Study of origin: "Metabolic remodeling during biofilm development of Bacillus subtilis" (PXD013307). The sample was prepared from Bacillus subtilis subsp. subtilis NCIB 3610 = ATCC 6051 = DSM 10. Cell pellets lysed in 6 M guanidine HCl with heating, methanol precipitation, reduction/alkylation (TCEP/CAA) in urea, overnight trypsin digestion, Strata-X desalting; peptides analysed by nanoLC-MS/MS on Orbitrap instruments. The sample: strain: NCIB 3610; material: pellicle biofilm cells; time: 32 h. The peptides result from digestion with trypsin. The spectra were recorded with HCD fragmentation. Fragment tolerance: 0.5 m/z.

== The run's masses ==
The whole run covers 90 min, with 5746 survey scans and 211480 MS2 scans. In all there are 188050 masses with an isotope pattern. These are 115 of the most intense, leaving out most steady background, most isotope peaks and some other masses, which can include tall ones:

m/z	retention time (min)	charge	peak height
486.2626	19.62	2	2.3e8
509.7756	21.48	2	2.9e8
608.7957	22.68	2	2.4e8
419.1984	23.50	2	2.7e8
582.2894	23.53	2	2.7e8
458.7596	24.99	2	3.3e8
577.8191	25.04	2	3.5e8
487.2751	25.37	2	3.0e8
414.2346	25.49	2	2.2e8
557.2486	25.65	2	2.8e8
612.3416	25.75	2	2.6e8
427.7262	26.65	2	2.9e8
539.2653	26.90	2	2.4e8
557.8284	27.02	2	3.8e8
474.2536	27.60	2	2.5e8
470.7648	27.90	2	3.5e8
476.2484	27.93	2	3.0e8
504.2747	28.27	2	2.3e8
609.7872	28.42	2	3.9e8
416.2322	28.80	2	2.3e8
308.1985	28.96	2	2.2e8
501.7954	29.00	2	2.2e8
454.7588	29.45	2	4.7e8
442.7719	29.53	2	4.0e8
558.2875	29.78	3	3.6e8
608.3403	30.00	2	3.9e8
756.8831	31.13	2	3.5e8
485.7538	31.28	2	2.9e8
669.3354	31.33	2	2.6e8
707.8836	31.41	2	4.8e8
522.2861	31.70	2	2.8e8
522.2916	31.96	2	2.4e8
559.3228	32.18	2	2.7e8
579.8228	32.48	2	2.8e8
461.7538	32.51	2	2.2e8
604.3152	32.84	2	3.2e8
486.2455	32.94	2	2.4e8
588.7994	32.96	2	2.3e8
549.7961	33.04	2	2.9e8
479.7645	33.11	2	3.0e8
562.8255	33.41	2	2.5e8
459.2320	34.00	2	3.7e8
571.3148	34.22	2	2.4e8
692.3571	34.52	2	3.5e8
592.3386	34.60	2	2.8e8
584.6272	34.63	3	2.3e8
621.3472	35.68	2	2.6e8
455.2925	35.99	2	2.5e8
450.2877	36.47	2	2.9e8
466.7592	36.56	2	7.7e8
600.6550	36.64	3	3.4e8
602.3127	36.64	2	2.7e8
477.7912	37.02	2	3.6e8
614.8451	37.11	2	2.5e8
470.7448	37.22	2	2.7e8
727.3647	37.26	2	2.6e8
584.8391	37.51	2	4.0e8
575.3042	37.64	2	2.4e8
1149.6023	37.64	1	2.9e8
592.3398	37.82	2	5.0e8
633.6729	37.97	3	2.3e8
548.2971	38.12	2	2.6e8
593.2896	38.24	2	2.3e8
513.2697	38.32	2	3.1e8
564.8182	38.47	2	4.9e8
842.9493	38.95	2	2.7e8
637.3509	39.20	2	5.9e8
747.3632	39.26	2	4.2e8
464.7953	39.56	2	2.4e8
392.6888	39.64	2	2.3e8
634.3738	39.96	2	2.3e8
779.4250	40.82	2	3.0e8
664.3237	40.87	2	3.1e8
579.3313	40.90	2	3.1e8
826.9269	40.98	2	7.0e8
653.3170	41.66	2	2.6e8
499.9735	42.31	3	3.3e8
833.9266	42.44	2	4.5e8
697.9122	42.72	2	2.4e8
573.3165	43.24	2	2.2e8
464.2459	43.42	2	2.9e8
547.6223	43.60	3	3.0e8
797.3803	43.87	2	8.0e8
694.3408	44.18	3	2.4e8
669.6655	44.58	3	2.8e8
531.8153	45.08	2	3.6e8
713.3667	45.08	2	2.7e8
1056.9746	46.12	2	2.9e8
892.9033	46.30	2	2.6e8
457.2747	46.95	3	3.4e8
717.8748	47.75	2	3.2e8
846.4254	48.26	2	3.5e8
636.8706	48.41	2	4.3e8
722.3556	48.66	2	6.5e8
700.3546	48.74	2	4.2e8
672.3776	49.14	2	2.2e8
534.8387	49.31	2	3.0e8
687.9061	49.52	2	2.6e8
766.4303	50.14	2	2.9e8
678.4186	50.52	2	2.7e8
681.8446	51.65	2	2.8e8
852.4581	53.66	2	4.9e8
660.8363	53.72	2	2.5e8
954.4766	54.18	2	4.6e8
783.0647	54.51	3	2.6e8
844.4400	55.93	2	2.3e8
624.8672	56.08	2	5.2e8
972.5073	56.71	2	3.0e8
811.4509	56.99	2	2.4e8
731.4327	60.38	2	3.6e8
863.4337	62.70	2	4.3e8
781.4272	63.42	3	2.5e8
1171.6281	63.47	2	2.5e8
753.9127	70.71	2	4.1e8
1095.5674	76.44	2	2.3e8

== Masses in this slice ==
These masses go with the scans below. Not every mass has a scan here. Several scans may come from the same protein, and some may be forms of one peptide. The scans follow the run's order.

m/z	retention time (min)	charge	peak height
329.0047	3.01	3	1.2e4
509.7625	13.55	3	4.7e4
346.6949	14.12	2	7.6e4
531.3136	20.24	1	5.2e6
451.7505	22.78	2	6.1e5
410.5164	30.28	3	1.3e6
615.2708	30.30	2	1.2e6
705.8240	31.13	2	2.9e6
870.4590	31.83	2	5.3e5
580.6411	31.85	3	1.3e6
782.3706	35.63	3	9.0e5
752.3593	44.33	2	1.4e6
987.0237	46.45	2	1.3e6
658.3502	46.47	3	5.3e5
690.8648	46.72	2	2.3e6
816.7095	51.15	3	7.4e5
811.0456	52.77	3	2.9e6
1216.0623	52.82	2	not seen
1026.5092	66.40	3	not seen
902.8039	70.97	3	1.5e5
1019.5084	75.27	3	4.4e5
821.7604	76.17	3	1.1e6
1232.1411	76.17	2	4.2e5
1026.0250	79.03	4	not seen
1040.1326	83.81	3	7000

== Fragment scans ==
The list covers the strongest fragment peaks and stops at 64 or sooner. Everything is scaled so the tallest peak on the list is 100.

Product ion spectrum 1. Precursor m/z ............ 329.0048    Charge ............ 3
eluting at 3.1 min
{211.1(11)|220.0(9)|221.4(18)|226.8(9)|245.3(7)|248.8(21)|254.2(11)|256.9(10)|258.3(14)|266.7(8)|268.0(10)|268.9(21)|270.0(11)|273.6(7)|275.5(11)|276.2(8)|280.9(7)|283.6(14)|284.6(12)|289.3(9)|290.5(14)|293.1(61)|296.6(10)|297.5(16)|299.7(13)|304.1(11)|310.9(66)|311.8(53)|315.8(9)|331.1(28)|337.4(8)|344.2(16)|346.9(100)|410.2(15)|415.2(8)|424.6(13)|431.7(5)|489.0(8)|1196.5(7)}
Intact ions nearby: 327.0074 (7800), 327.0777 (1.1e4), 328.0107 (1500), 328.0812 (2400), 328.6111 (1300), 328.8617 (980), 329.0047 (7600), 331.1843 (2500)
Ions assigned: nothing assigned
Sequences that fit: unidentified

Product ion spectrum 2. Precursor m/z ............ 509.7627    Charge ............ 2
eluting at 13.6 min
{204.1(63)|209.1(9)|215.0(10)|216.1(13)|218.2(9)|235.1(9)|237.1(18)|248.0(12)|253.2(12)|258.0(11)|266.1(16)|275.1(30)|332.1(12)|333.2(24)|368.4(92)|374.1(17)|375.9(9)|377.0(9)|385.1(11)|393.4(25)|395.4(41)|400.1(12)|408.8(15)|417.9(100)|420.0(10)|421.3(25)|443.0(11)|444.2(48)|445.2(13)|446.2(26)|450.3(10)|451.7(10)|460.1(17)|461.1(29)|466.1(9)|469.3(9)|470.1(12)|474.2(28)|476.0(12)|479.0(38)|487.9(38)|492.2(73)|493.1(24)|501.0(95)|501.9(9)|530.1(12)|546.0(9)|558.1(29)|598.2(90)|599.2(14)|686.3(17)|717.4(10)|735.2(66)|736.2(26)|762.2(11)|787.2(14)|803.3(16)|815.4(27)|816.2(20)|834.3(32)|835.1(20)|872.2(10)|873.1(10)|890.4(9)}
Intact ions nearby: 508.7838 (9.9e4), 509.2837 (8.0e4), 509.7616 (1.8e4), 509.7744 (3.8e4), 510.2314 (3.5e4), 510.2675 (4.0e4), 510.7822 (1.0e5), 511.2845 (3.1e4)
Ions assigned: nothing assigned
Sequences that fit: no reliable match

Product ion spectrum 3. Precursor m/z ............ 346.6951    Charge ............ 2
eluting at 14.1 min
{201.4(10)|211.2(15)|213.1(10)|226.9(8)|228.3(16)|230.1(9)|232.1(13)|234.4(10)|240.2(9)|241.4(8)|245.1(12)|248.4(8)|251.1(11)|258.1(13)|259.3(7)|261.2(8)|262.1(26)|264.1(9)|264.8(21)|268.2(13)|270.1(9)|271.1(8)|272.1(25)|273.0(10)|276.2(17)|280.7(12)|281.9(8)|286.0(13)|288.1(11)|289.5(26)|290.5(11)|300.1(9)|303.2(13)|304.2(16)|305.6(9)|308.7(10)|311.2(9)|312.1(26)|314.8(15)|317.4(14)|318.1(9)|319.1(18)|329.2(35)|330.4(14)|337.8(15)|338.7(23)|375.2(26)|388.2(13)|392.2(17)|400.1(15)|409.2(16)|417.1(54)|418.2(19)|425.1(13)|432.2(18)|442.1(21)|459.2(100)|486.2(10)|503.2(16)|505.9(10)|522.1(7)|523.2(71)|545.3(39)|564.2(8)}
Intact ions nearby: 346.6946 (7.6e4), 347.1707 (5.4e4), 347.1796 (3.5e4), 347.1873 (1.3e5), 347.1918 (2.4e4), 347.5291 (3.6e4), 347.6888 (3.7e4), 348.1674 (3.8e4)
Ions assigned: nothing assigned
Sequences that fit: not identified

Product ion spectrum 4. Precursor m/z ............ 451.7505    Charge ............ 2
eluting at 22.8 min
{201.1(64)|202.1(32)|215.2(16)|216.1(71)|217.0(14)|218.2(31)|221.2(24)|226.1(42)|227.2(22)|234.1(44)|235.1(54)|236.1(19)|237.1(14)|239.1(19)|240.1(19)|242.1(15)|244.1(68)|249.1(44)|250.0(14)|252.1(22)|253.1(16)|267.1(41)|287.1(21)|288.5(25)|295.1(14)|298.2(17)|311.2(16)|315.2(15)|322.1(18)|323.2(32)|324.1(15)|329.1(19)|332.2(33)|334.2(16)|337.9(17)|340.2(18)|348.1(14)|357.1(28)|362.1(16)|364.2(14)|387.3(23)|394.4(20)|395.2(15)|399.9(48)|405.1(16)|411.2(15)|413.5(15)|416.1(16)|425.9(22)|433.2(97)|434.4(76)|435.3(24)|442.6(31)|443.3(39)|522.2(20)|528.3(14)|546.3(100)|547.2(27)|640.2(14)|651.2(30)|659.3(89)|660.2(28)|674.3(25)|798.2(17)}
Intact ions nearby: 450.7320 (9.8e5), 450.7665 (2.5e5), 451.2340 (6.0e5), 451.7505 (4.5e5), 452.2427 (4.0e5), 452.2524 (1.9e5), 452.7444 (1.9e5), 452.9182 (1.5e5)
Ions assigned: y2 +AK (218.2), y3 +N (332.2), y4 +T (433.2), y5 +L (546.3), y6 +L (659.3), b2 +NE (244.1), b3 +L (357.1), y4-NH3 (416.1), a2 (216.1), a3 (329.1), precursor-H2O^2+ (442.6), y5 isotope (547.2), y6 isotope (660.2)
Sequences that fit:
- NELLTNAK (almost certain, 99%)
Source protein: Toxin YobL (yobL, O34330)

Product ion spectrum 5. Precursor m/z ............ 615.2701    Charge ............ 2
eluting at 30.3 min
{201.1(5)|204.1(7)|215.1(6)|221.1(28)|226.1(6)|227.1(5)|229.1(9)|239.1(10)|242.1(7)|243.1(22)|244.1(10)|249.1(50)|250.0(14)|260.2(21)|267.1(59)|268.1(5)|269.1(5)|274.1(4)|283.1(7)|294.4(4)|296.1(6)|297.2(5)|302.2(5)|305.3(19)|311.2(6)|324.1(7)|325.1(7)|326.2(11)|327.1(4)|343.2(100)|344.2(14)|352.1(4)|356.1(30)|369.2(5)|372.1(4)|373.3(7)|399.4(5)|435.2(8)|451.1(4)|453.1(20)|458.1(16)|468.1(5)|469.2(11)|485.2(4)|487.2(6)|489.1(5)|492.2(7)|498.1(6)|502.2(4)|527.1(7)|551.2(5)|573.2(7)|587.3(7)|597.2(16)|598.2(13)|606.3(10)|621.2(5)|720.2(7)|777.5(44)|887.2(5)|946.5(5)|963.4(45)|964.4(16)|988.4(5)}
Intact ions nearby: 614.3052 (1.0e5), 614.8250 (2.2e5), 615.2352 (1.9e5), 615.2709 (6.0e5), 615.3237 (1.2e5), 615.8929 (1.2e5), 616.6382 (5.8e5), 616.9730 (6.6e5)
Ions assigned: y3 +PAR (343.2), y4 +D (458.1), y5 +D (573.2), y6 +F (720.2), y7 +G (777.5), y8 +W (963.4), b2 +EH (267.1), b3 +W (453.1), b7 (887.2), y2-NH3 (229.1), y3-NH3 (326.2), b2-H2O (249.1), b3-H2O (435.2), b4-H2O (492.2), a2 (239.1), precursor-H2O^2+ (606.3), y8 isotope (964.4)
Sequences that fit:
- EHWGFDDPAR (almost certain, 99%)
Source protein: Arsenate reductase (arsC, P45947)

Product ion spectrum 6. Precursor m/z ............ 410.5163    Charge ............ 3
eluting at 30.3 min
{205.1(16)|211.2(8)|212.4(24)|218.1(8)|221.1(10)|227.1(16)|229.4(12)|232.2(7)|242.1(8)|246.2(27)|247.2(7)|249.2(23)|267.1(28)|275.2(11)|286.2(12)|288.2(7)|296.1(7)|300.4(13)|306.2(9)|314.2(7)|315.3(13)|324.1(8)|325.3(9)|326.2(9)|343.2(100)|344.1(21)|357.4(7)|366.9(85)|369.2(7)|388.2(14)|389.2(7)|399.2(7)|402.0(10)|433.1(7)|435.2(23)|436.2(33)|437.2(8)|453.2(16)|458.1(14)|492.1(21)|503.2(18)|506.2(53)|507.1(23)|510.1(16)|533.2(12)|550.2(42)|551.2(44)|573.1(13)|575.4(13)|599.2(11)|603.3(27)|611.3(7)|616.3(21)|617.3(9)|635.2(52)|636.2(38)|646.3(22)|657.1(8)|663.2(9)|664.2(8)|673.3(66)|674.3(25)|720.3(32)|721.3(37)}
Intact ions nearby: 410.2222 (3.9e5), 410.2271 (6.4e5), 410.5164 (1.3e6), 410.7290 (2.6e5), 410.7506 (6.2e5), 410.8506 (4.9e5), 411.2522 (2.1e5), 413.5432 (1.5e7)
Same neutral mass as scan 5, at another charge and at about the same time. Shared peaks include that scan's b2, b3, y3, y4 and y6.
Ions assigned: y2 +AR (246.2), y3 +P (343.2), y4 +D (458.1), y6 +FD (720.3), y9^2+ +HWG (551.2), b2 +EH (267.1), b3 +W (453.2), b3^2+ (227.1), b4 +G (510.1), b5 +F (657.1), y3-NH3 (326.2), b7-H2O^2+ or b3-H2O (435.2)
Sequences that fit:
- EHWGFDDPAR (almost certain, 99%)
Source protein: Arsenate reductase (arsC, P45947)

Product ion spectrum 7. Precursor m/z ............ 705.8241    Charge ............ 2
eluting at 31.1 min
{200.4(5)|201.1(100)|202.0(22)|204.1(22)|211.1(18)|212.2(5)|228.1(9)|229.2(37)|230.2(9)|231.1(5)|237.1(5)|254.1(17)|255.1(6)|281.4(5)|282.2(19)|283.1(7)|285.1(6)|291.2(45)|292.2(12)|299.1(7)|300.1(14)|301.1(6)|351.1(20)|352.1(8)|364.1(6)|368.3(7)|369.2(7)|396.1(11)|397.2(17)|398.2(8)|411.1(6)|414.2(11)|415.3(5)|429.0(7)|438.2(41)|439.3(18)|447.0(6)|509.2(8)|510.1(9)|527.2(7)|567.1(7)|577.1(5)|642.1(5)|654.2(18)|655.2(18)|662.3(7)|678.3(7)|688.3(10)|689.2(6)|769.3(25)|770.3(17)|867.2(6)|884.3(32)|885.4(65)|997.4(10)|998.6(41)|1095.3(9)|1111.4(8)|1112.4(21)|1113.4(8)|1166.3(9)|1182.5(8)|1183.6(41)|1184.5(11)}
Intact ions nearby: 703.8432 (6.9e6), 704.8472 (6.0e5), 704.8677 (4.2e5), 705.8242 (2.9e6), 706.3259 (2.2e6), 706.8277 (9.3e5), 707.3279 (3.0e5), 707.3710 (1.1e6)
Ions assigned: y2 +GK (204.1), y3 +S (291.2), y4 +F (438.2), y6 +SE (654.2), y7 +D (769.3), y8 +D (884.3), y9 +L (997.4), y10 +N (1111.4), y11 +A (1182.5), b2 +EV (229.2), b3 +A (300.1), b4 +N (414.2), b5 +L (527.2), b6 +D (642.1), y8-NH3 (867.2), b2-H2O (211.1), b3-H2O (282.2), b4-H2O (396.1), b4-NH3 (397.2), b5-H2O (509.2), b5-NH3 (510.1), a2 (201.1)
Sequences that fit:
- EVANLDDSEFSGK (almost certain, 99%)
Source protein: Toxin YobL (yobL, O34330)

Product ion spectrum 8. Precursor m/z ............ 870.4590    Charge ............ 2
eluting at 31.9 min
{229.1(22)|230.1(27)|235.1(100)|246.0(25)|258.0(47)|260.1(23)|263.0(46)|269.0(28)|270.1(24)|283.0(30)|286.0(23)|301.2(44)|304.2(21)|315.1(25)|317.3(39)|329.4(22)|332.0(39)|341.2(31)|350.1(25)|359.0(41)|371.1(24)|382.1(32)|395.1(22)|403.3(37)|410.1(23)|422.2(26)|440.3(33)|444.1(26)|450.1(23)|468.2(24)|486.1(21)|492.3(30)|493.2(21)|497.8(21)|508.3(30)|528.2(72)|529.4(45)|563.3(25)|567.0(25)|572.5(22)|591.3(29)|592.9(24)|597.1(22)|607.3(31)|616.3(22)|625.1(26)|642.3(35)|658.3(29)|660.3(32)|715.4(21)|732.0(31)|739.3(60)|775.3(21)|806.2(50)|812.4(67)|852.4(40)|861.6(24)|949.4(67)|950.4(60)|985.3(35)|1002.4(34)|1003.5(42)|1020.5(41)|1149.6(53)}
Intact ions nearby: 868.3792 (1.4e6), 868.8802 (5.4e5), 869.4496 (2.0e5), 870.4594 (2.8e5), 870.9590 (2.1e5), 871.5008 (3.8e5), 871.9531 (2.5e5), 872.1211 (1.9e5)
Ions assigned: y2 +VK (246.0), y3 +A (317.3), y5 +PN (528.2), y6 +N (642.3), y8 +GL (812.4), y9 +H (949.4), y10 +A (1020.5), y11 +E (1149.6), y13^2+ +GI (660.3), y15^2+ +SA (739.3), b2 +VY (263.0), b3 +S (350.1), b6 +AGI (591.3), b10 (985.3), y2-NH3 (229.1), b3-H2O (332.0), a2 (235.1), a5 (450.1), a6 (563.3), precursor-H2O^2+ (861.6)
Sequences that fit:
- VYSAGIEAHGLNPNAVK (almost certain, 99%)
Source protein: Arsenate reductase (arsC, P45947)

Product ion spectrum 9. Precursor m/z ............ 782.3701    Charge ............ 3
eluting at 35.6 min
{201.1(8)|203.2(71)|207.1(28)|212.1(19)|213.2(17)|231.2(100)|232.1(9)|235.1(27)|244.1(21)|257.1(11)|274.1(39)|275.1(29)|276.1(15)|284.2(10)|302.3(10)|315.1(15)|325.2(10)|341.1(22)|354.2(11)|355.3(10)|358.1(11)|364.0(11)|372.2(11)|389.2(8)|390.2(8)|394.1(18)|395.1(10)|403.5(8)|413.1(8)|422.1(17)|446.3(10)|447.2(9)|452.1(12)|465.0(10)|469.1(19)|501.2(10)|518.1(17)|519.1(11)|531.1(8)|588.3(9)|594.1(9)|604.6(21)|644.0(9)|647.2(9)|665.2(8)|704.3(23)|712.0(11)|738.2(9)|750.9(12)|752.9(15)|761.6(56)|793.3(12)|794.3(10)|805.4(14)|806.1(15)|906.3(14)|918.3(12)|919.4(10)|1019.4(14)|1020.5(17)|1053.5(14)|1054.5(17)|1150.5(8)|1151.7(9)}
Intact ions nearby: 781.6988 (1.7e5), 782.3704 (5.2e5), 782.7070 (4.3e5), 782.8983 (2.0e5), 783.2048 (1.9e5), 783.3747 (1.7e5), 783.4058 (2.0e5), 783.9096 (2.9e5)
Ions assigned: y3 +FKK (422.1), y5 +QD (665.2), y6 +Q (793.3), y7 +I (906.3), y8 +F (1053.5), y12^2+ (761.6), b2 +TE (231.2), b3 +Y (394.1), b4 +A (465.0), b5 +E (594.1), b9^2+ (518.1), y2-H2O (257.1), b7-H2O (806.1), a2 (203.2)
Sequences that fit:
- TEYAETEPNEQFIQQDFKK (almost certain, 99%)
Source protein: Toxin YobL (yobL, O34330)

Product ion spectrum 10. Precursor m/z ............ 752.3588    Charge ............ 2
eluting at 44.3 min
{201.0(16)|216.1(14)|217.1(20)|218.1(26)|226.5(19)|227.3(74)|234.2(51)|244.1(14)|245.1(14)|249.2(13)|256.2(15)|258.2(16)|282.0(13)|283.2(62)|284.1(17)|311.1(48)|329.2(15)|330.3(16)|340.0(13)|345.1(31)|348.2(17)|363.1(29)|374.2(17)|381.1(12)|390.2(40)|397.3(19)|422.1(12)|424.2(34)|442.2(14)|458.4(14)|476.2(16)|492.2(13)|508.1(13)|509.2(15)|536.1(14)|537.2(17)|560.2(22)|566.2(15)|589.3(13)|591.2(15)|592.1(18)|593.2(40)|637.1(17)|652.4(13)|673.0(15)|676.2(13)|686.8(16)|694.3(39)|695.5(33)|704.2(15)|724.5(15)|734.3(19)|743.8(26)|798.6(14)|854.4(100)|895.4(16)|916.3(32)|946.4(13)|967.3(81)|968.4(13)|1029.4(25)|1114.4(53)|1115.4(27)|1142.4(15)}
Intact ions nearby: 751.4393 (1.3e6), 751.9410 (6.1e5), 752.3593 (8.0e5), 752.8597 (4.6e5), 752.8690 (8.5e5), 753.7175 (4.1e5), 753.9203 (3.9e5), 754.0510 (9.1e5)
Ions assigned: y3 +SC(cam)R (422.1), y4 +N (536.1), y5 +G (593.2), y6 +T (694.3), y7 +C(cam) (854.4), y8 +L (967.3), y9 +F (1114.4), b2 +II (227.3), b3 +Y (390.2), b4 +F (537.2), a4 (509.2), y9 isotope (1115.4)
Sequences that fit:
- IIYFLC(cam)TGNSC(cam)R (almost certain, 99%)
Source protein: Arsenate reductase (arsC, P45947)

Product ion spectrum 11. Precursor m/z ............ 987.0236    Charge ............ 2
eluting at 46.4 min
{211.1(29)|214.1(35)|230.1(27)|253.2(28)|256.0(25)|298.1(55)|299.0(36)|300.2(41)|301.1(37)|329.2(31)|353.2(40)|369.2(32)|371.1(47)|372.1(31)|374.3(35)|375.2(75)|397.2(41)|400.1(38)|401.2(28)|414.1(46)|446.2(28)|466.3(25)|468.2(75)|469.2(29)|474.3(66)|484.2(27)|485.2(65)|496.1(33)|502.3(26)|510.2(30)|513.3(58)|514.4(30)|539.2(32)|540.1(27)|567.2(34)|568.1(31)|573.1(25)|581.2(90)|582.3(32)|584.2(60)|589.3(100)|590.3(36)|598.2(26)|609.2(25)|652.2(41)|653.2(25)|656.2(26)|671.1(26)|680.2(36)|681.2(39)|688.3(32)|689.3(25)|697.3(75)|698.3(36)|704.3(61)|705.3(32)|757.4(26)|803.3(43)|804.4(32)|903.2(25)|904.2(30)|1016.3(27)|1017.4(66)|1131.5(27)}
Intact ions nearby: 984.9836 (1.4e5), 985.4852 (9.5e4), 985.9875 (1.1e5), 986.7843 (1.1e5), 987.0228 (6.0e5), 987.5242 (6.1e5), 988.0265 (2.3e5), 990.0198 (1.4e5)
Ions assigned: y3 +NLK (374.3), y4 +Q (502.3), y5 +S (589.3), y6 +D (704.3), y7 +V (803.3), y9 +NV (1016.3), y12^2+ +VPY (688.3), b3 +LAL (298.1), b4 +A (369.2), b5 +D (484.2), b6 +N (598.2), b7 +V (697.3), b5-H2O (466.3), b6-NH3 (581.2), b6-NH3 isotope (582.3), y5 isotope (590.3), b7 isotope (698.3), y6 isotope (705.3)
Sequences that fit:
- LALADNVPYNVVDSQNLK (almost certain, 99%)
Source protein: Toxin YobL (yobL, O34330)

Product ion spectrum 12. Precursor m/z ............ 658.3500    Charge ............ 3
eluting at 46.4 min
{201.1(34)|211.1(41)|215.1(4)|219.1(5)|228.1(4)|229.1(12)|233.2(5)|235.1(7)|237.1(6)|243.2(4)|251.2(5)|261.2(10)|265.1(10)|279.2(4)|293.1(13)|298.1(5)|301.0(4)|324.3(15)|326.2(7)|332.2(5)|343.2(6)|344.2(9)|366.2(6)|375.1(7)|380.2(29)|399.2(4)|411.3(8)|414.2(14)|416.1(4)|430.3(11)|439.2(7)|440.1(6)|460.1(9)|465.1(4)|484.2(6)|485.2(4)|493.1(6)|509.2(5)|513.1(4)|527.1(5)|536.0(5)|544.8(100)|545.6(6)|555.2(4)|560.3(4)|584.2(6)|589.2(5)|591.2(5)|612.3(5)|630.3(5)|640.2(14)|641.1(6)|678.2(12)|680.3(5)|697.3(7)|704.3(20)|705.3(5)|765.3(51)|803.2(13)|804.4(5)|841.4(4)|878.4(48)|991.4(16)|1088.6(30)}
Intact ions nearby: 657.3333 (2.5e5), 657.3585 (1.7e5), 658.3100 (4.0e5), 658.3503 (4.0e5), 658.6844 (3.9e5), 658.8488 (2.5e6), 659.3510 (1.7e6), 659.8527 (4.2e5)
Same neutral mass as scan 11, at another charge and at about the same time. Recurring here: scan 11's b3, b7, y5 and y6.
Ions assigned: y5 (589.2), y6 +D (704.3), b3 +LAL (298.1), b7 (697.3), y7 or y14^2+ (803.2), y6 isotope (705.3)
Sequences that fit:
- LALADNVPYNVVDSQNLK (highly likely, 90%)
Source protein: Toxin YobL (yobL, O34330)

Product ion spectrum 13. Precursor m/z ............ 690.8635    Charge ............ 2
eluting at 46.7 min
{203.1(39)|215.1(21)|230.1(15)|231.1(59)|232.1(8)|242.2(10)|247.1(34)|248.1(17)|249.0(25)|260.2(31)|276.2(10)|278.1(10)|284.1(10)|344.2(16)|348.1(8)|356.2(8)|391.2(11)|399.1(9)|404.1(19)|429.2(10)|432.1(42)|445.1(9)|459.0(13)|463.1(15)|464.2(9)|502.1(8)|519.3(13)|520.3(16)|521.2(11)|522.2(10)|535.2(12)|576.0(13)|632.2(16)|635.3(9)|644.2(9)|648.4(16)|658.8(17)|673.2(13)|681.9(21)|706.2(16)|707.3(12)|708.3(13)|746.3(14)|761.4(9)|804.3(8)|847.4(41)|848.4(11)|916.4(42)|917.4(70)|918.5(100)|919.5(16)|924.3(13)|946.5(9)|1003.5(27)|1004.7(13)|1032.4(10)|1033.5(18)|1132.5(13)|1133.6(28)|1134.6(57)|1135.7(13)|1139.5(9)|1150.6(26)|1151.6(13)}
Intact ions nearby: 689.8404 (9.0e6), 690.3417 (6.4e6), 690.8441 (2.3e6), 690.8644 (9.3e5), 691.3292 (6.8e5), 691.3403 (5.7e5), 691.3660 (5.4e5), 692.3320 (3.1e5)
Ions assigned: y2 +MK (278.1), y3 +L (391.2), y4 +Q (519.3), y6 +NL (746.3), y7 +T (847.4), y8 +V (946.5), y9 +G (1003.5), y10 +F (1150.6), y10^2+ (576.0), b2 +TE (231.1), b6 (635.3), y2-H2O (260.2), y10-NH3 (1133.6), a2 (203.1), precursor-H2O^2+ (681.9), y7 isotope (848.4), y9 isotope (1004.7), y10 isotope (1151.6)
Sequences that fit:
- TEFGVTNLQLMK (almost certain, 99%)
Source protein: Toxin YobL (yobL, O34330)

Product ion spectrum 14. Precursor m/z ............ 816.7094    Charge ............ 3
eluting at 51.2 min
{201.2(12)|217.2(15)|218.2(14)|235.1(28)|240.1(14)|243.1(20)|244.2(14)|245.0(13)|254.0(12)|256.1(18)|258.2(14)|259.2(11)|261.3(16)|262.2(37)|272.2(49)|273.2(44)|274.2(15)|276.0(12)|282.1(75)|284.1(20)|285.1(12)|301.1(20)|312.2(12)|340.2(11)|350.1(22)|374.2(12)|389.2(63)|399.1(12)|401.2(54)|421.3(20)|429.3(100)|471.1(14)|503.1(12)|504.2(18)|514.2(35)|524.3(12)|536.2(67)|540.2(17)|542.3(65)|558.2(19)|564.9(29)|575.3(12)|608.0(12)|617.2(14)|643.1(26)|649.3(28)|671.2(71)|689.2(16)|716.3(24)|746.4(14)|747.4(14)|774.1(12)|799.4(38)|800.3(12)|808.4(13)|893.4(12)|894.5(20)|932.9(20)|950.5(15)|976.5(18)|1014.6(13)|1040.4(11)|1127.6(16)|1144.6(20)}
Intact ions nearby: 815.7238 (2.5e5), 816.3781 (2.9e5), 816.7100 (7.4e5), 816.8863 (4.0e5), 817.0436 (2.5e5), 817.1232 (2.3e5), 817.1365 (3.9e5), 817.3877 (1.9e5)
Ions assigned: nothing assigned
Sequences that fit: unassigned

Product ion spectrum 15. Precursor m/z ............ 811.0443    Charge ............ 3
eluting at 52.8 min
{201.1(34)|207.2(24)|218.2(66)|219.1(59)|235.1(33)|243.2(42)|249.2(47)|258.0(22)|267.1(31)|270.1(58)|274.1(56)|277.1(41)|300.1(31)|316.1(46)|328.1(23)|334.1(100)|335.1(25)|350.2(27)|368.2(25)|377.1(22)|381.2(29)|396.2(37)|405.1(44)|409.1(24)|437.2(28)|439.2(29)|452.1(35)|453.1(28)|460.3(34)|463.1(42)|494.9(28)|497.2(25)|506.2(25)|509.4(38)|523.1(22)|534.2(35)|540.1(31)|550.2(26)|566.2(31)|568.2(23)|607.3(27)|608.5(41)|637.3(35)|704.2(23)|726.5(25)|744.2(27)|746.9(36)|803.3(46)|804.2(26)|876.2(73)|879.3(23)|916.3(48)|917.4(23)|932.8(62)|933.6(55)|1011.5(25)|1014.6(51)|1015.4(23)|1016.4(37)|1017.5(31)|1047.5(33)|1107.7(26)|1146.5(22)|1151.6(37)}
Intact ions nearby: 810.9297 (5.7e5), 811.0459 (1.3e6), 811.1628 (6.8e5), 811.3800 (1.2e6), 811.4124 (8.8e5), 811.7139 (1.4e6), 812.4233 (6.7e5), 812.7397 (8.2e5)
Ions assigned: y2 +AK (218.2), y3 +Y (381.2), y4 +A (452.1), y5 +N (566.2), y6 +A (637.3), y8 +EL (879.3), y9 +H (1016.4), y13^2+ (746.9), y15^2+ +EE (876.2), y16^2+ +I (932.8), b3 +MSD (334.1), b4 +A (405.1), b5 +Y (568.2), b19^2+ (1107.7), b3-H2O (316.1), b5-H2O (550.2), a4 (377.1)
Sequences that fit:
- MSDAYIEESFLEHELANAYAK (almost certain, 99%)
Source protein: Toxin YobL (yobL, O34330)

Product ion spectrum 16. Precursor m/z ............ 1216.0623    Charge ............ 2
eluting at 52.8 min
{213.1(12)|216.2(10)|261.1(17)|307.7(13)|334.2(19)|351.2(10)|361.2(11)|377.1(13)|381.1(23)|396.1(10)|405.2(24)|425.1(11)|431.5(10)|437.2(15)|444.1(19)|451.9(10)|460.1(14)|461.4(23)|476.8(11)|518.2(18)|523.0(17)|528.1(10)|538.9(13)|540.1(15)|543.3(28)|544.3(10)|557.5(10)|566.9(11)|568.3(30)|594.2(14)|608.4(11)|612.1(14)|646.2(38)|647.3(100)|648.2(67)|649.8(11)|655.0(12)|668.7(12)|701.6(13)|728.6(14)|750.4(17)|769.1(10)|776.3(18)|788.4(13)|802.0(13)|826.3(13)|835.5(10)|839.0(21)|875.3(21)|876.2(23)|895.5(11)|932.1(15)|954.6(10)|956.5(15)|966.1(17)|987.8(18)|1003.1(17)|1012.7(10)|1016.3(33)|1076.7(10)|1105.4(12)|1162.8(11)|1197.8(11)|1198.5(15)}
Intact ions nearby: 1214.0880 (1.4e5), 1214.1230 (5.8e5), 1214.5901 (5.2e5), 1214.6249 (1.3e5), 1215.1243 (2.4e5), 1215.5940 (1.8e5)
The same neutral mass as scan 15, in a different charge state and at about the same time. Recurring here: that scan's b3, b4, b5, y3, y9 and y15^2+.
Ions assigned: y3 +YAK (381.1), y7 (750.4), y9 +HE (1016.3), y15^2+ (876.2), b3 +MSD (334.2), b4 +A (405.2), b5 +Y (568.3), a4 (377.1)
Sequences that fit:
- MSDAYIEESFLEHELANAYAK (highly likely, 90%)
Source protein: Toxin YobL (yobL, O34330)

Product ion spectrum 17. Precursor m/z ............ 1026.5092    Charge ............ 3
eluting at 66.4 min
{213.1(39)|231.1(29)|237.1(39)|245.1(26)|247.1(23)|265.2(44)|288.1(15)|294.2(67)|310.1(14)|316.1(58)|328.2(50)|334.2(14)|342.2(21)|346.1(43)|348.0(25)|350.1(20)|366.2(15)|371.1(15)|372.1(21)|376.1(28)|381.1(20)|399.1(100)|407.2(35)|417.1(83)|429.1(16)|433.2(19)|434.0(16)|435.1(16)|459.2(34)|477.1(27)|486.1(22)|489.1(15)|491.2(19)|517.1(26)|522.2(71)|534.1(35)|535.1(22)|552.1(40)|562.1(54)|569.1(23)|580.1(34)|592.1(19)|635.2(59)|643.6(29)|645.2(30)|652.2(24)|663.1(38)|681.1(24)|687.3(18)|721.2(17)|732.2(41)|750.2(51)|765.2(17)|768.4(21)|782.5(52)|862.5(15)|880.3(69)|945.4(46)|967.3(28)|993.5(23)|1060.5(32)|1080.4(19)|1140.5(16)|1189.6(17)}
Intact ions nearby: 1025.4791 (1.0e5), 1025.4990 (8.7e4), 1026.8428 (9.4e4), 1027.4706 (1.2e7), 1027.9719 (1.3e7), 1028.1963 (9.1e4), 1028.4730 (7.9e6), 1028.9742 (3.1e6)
Ions assigned: nothing assigned
Sequences that fit: no reliable match

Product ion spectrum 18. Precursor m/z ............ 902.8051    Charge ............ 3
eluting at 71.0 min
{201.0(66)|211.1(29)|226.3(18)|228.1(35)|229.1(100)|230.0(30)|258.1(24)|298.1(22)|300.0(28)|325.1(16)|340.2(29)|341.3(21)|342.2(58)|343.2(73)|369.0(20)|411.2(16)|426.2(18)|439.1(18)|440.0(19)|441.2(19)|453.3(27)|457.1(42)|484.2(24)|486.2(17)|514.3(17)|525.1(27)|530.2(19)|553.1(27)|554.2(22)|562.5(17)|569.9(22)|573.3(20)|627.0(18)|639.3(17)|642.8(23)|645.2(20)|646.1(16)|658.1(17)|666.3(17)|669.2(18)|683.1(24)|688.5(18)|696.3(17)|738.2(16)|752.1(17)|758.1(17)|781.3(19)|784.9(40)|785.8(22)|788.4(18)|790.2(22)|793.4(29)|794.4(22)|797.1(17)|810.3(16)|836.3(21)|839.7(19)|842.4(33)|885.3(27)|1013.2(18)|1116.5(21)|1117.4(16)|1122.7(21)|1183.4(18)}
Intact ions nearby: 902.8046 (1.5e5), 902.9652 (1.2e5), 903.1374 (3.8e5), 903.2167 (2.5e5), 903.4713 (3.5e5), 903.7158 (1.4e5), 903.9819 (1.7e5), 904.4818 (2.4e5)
Ions assigned: y6 (781.3), y9 +FST (1116.5), y13^2+ (784.9), y20^2+ (1183.4), b2 +DI (229.1), b3 +L (342.2), b6 +NNI (683.1), b7 +N (797.1), b2-H2O (211.1), b4-NH3 (439.1), b5-NH3 (553.1), a2 (201.0), y9 isotope (1117.4)
Sequences that fit:
- DILNNINDILPLEIFSTEDFKDK (highly likely, 90%)
Source protein: Toxin YobL (yobL, O34330)

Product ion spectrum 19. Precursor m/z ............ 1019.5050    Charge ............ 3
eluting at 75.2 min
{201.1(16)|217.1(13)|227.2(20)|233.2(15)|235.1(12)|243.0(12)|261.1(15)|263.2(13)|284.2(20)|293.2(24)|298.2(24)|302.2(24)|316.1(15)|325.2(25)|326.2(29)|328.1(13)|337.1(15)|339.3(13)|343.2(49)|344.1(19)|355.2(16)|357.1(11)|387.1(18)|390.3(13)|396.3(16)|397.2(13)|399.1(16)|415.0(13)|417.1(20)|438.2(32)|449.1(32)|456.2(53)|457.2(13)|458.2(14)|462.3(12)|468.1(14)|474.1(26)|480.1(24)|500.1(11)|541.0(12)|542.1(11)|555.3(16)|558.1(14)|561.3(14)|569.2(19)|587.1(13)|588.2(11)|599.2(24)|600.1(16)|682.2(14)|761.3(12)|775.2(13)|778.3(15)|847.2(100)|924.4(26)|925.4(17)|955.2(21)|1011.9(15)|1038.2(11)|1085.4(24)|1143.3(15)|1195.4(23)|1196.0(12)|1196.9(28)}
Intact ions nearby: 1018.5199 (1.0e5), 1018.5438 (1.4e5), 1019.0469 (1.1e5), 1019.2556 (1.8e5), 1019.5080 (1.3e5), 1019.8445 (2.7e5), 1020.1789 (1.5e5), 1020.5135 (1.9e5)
Ions assigned: y3 +PVK (343.2), y4 +H (480.1), y6 +AM (682.2), y9 +GNA (924.4), y17^2+ (847.2), y19^2+ +TD (955.2), b2 +DT (217.1), b3 +V (316.1), b4 +T (417.1), b5 +G (474.1), y3-H2O (325.2), y3-NH3 (326.2), y4-H2O (462.3), b4-H2O (399.1), b5-H2O (456.2), b6-H2O (569.2), b5-H2O isotope (457.2), y9 isotope (925.4)
Sequences that fit:
- DTVTGIWDFITDPGETLSALGNAAMHPVK (almost certain, 99%)
Source protein: Toxin YobL (yobL, O34330)

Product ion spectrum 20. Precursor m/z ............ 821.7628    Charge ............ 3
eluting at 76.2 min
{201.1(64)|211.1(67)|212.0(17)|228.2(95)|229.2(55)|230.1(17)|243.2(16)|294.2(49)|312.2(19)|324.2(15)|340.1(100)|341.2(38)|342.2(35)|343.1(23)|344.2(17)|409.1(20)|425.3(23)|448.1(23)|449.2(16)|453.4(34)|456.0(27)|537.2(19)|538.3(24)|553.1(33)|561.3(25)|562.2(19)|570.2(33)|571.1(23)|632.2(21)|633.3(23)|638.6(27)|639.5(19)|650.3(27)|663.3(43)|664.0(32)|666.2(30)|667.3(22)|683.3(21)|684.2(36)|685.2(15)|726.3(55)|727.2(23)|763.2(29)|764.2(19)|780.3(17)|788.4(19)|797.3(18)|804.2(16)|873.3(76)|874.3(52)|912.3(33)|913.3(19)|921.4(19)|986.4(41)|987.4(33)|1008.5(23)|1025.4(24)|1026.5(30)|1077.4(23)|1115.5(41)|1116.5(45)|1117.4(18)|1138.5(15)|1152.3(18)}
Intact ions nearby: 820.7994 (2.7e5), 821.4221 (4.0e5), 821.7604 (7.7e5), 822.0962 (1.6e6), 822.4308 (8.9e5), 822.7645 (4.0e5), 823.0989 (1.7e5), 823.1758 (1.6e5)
Against scan 18, this peptide measures about 243.13 Da lighter. Recurring here: scan 18's b6 and b7. Moved by the same mass, divided by the ion's charge: that scan's y6 to 538.3 (y4 here), y9 to 873.3 (y7 here), y13^2+ to 663.3 (y11^2+ here).
Ions assigned: y2 +FK (294.2), y3 +D (409.1), y4 +E (538.3), y6 +ST (726.3), y7 +F (873.3), y8 +I (986.4), y9 +E (1115.5), y11^2+ +PL (663.3), b4 (456.0), b6 +NI (683.3), b7 +N (797.3), b8 +D (912.3), b9 +I (1025.4), b10 +L (1138.5), b2-H2O (211.1), b3-H2O (324.2), b7-NH3 (780.3), b9-NH3 (1008.5), a2 (201.1), b5 or b10^2+ (570.2), y6 isotope (727.2), y7 isotope (874.3), b8 isotope (913.3), y8 isotope (987.4)
Sequences that fit:
- DILNNINDILPLEIFSTEDFK (almost certain, 99%)
Source protein: Toxin YobL (yobL, O34330)

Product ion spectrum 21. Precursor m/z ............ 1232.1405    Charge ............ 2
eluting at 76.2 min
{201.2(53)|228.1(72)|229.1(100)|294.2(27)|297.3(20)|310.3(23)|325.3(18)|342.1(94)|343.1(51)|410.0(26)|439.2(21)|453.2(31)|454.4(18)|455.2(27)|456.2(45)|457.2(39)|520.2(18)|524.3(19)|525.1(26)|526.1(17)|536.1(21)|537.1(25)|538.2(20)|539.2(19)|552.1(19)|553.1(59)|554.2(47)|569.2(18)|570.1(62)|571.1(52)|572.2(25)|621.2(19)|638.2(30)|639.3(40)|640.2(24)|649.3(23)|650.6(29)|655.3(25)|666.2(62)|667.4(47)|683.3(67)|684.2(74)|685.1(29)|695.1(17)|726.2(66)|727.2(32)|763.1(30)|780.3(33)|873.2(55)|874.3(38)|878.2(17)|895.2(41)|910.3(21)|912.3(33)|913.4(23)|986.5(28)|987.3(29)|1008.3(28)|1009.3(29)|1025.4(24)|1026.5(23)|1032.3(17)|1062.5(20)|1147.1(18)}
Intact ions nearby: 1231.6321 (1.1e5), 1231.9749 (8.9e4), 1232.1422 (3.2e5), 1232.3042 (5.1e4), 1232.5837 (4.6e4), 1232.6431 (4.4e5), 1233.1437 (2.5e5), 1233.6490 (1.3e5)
The same neutral mass as scan 20, at another charge and at about the same time. Shared peaks include scan 20's b4, b6, b8, b9, y2, y6, y7 and y8.
Ions assigned: y2 +FK (294.2), y5 +TED (639.3), y6 +S (726.2), y7 +F (873.2), y8 +I (986.5), b2 +DI (229.1), b3 +L (342.1), b4 +N (456.2), b5 +N (570.1), b6 +I (683.3), b8 +ND (912.3), b9 +I (1025.4), y4-H2O (520.2), y5-H2O (621.2), b4-NH3 (439.2), b5-H2O (552.1), b5-NH3 (553.1), b6-NH3 (666.2), b7-NH3 (780.3), b8-NH3 (895.2), b9-NH3 (1008.3), a2 (201.2), a6 (655.3), y6 isotope (727.2), y7 isotope (874.3), b8 isotope (913.4)
Sequences that fit:
- DILNNINDILPLEIFSTEDFK (almost certain, 99%)
Source protein: Toxin YobL (yobL, O34330)

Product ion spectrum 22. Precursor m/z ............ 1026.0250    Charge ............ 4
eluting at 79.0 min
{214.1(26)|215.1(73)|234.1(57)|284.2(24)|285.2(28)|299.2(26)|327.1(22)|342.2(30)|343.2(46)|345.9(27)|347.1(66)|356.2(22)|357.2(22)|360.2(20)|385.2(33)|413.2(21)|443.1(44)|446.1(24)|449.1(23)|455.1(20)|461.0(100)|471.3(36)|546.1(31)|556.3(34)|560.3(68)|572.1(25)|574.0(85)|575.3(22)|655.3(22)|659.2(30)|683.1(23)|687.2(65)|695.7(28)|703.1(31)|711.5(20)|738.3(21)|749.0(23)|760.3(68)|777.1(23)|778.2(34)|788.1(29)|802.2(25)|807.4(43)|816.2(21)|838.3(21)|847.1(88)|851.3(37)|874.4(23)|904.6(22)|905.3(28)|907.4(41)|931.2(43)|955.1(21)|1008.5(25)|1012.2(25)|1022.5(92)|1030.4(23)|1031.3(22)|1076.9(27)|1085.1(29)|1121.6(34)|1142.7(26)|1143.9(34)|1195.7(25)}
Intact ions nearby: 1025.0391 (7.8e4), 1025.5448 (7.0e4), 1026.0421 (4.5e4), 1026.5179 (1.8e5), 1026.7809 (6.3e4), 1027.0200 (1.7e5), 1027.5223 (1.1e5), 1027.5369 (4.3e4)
Relative to scan 19, the neutral mass is about 1044.58 Da heavier. Recurring here: that scan's y3, y17^2+ and y19^2+.
Ions assigned: y3 +PVK (343.2), y12 (1195.7), y17^2+ (847.1), y18^2+ +D (904.6), y19^2+ +T (955.1), y21^2+ +FI (1085.1), b3 +GVG (214.1), a4 (285.2), y22^2+ or b12-H2O (1142.7)
Sequences that fit:
- GVGVGLYDVGKDTVTGIWDFITDPGETLSALGNAAMHPVK (highly likely, 90%)
Source protein: Toxin YobL (yobL, O34330)

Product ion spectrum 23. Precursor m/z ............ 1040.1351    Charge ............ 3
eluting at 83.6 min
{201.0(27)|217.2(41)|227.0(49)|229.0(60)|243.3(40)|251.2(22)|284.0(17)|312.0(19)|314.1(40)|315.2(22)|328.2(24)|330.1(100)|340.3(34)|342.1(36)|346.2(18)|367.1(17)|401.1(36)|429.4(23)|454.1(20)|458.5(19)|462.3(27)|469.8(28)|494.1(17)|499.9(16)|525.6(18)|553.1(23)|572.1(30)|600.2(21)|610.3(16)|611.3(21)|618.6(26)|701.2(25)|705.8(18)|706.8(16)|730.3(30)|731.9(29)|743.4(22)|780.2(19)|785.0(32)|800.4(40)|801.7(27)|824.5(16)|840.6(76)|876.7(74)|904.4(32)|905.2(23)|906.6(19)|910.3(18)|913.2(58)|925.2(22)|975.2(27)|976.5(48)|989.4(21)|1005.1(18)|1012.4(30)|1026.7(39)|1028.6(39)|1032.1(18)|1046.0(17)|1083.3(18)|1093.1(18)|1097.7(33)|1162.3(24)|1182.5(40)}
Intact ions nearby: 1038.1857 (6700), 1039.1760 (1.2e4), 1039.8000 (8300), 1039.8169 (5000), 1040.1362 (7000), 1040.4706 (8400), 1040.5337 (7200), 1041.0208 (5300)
Ions assigned: nothing assigned
Sequences that fit: unknown

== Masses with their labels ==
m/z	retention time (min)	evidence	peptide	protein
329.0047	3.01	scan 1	unknown	-
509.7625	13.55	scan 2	unknown	-
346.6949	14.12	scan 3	unknown	-
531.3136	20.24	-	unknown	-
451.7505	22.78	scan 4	NELLTNAK	yobL
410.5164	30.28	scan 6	EHWGFDDPAR	arsC
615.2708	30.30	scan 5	EHWGFDDPAR	arsC
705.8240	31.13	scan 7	EVANLDDSEFSGK	yobL
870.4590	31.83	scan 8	VYSAGIEAHGLNPNAVK	arsC
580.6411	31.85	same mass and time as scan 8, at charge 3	VYSAGIEAHGLNPNAVK	arsC
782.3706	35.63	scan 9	TEYAETEPNEQFIQQDFKK	yobL
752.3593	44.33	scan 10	IIYFLC(cam)TGNSC(cam)R	arsC
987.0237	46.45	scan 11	LALADNVPYNVVDSQNLK	yobL
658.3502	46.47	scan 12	LALADNVPYNVVDSQNLK	yobL
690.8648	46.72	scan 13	TEFGVTNLQLMK	yobL
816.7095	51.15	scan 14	unknown	-
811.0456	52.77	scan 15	MSDAYIEESFLEHELANAYAK	yobL
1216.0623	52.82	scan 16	MSDAYIEESFLEHELANAYAK	yobL
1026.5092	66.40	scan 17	unknown	-
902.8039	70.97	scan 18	DILNNINDILPLEIFSTEDFKDK	yobL
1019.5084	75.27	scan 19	DTVTGIWDFITDPGETLSALGNAAMHPVK	yobL
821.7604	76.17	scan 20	DILNNINDILPLEIFSTEDFK	yobL
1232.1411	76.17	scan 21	DILNNINDILPLEIFSTEDFK	yobL
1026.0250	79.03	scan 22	GVGVGLYDVGKDTVTGIWDFITDPGETLSALGNAAMHPVK	yobL
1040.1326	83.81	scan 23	unknown	-

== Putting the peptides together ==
- Scans 4, 7, 9, 11, 12, 13, 15, 16, 18, 19, 20, 21 and 22: 10 peptides of Toxin YobL (yobL, O34330). These scans cover residues 36-48, 90-110, 124-146, 170-188, 300-339, 425-450 and 509-520 of its 600 residues.
- Scans 5, 6, 8 and 10: 3 peptides of Arsenate reductase (arsC, P45947). These scans cover residues 5-16, 34-50 and 99-108 of its 139 residues.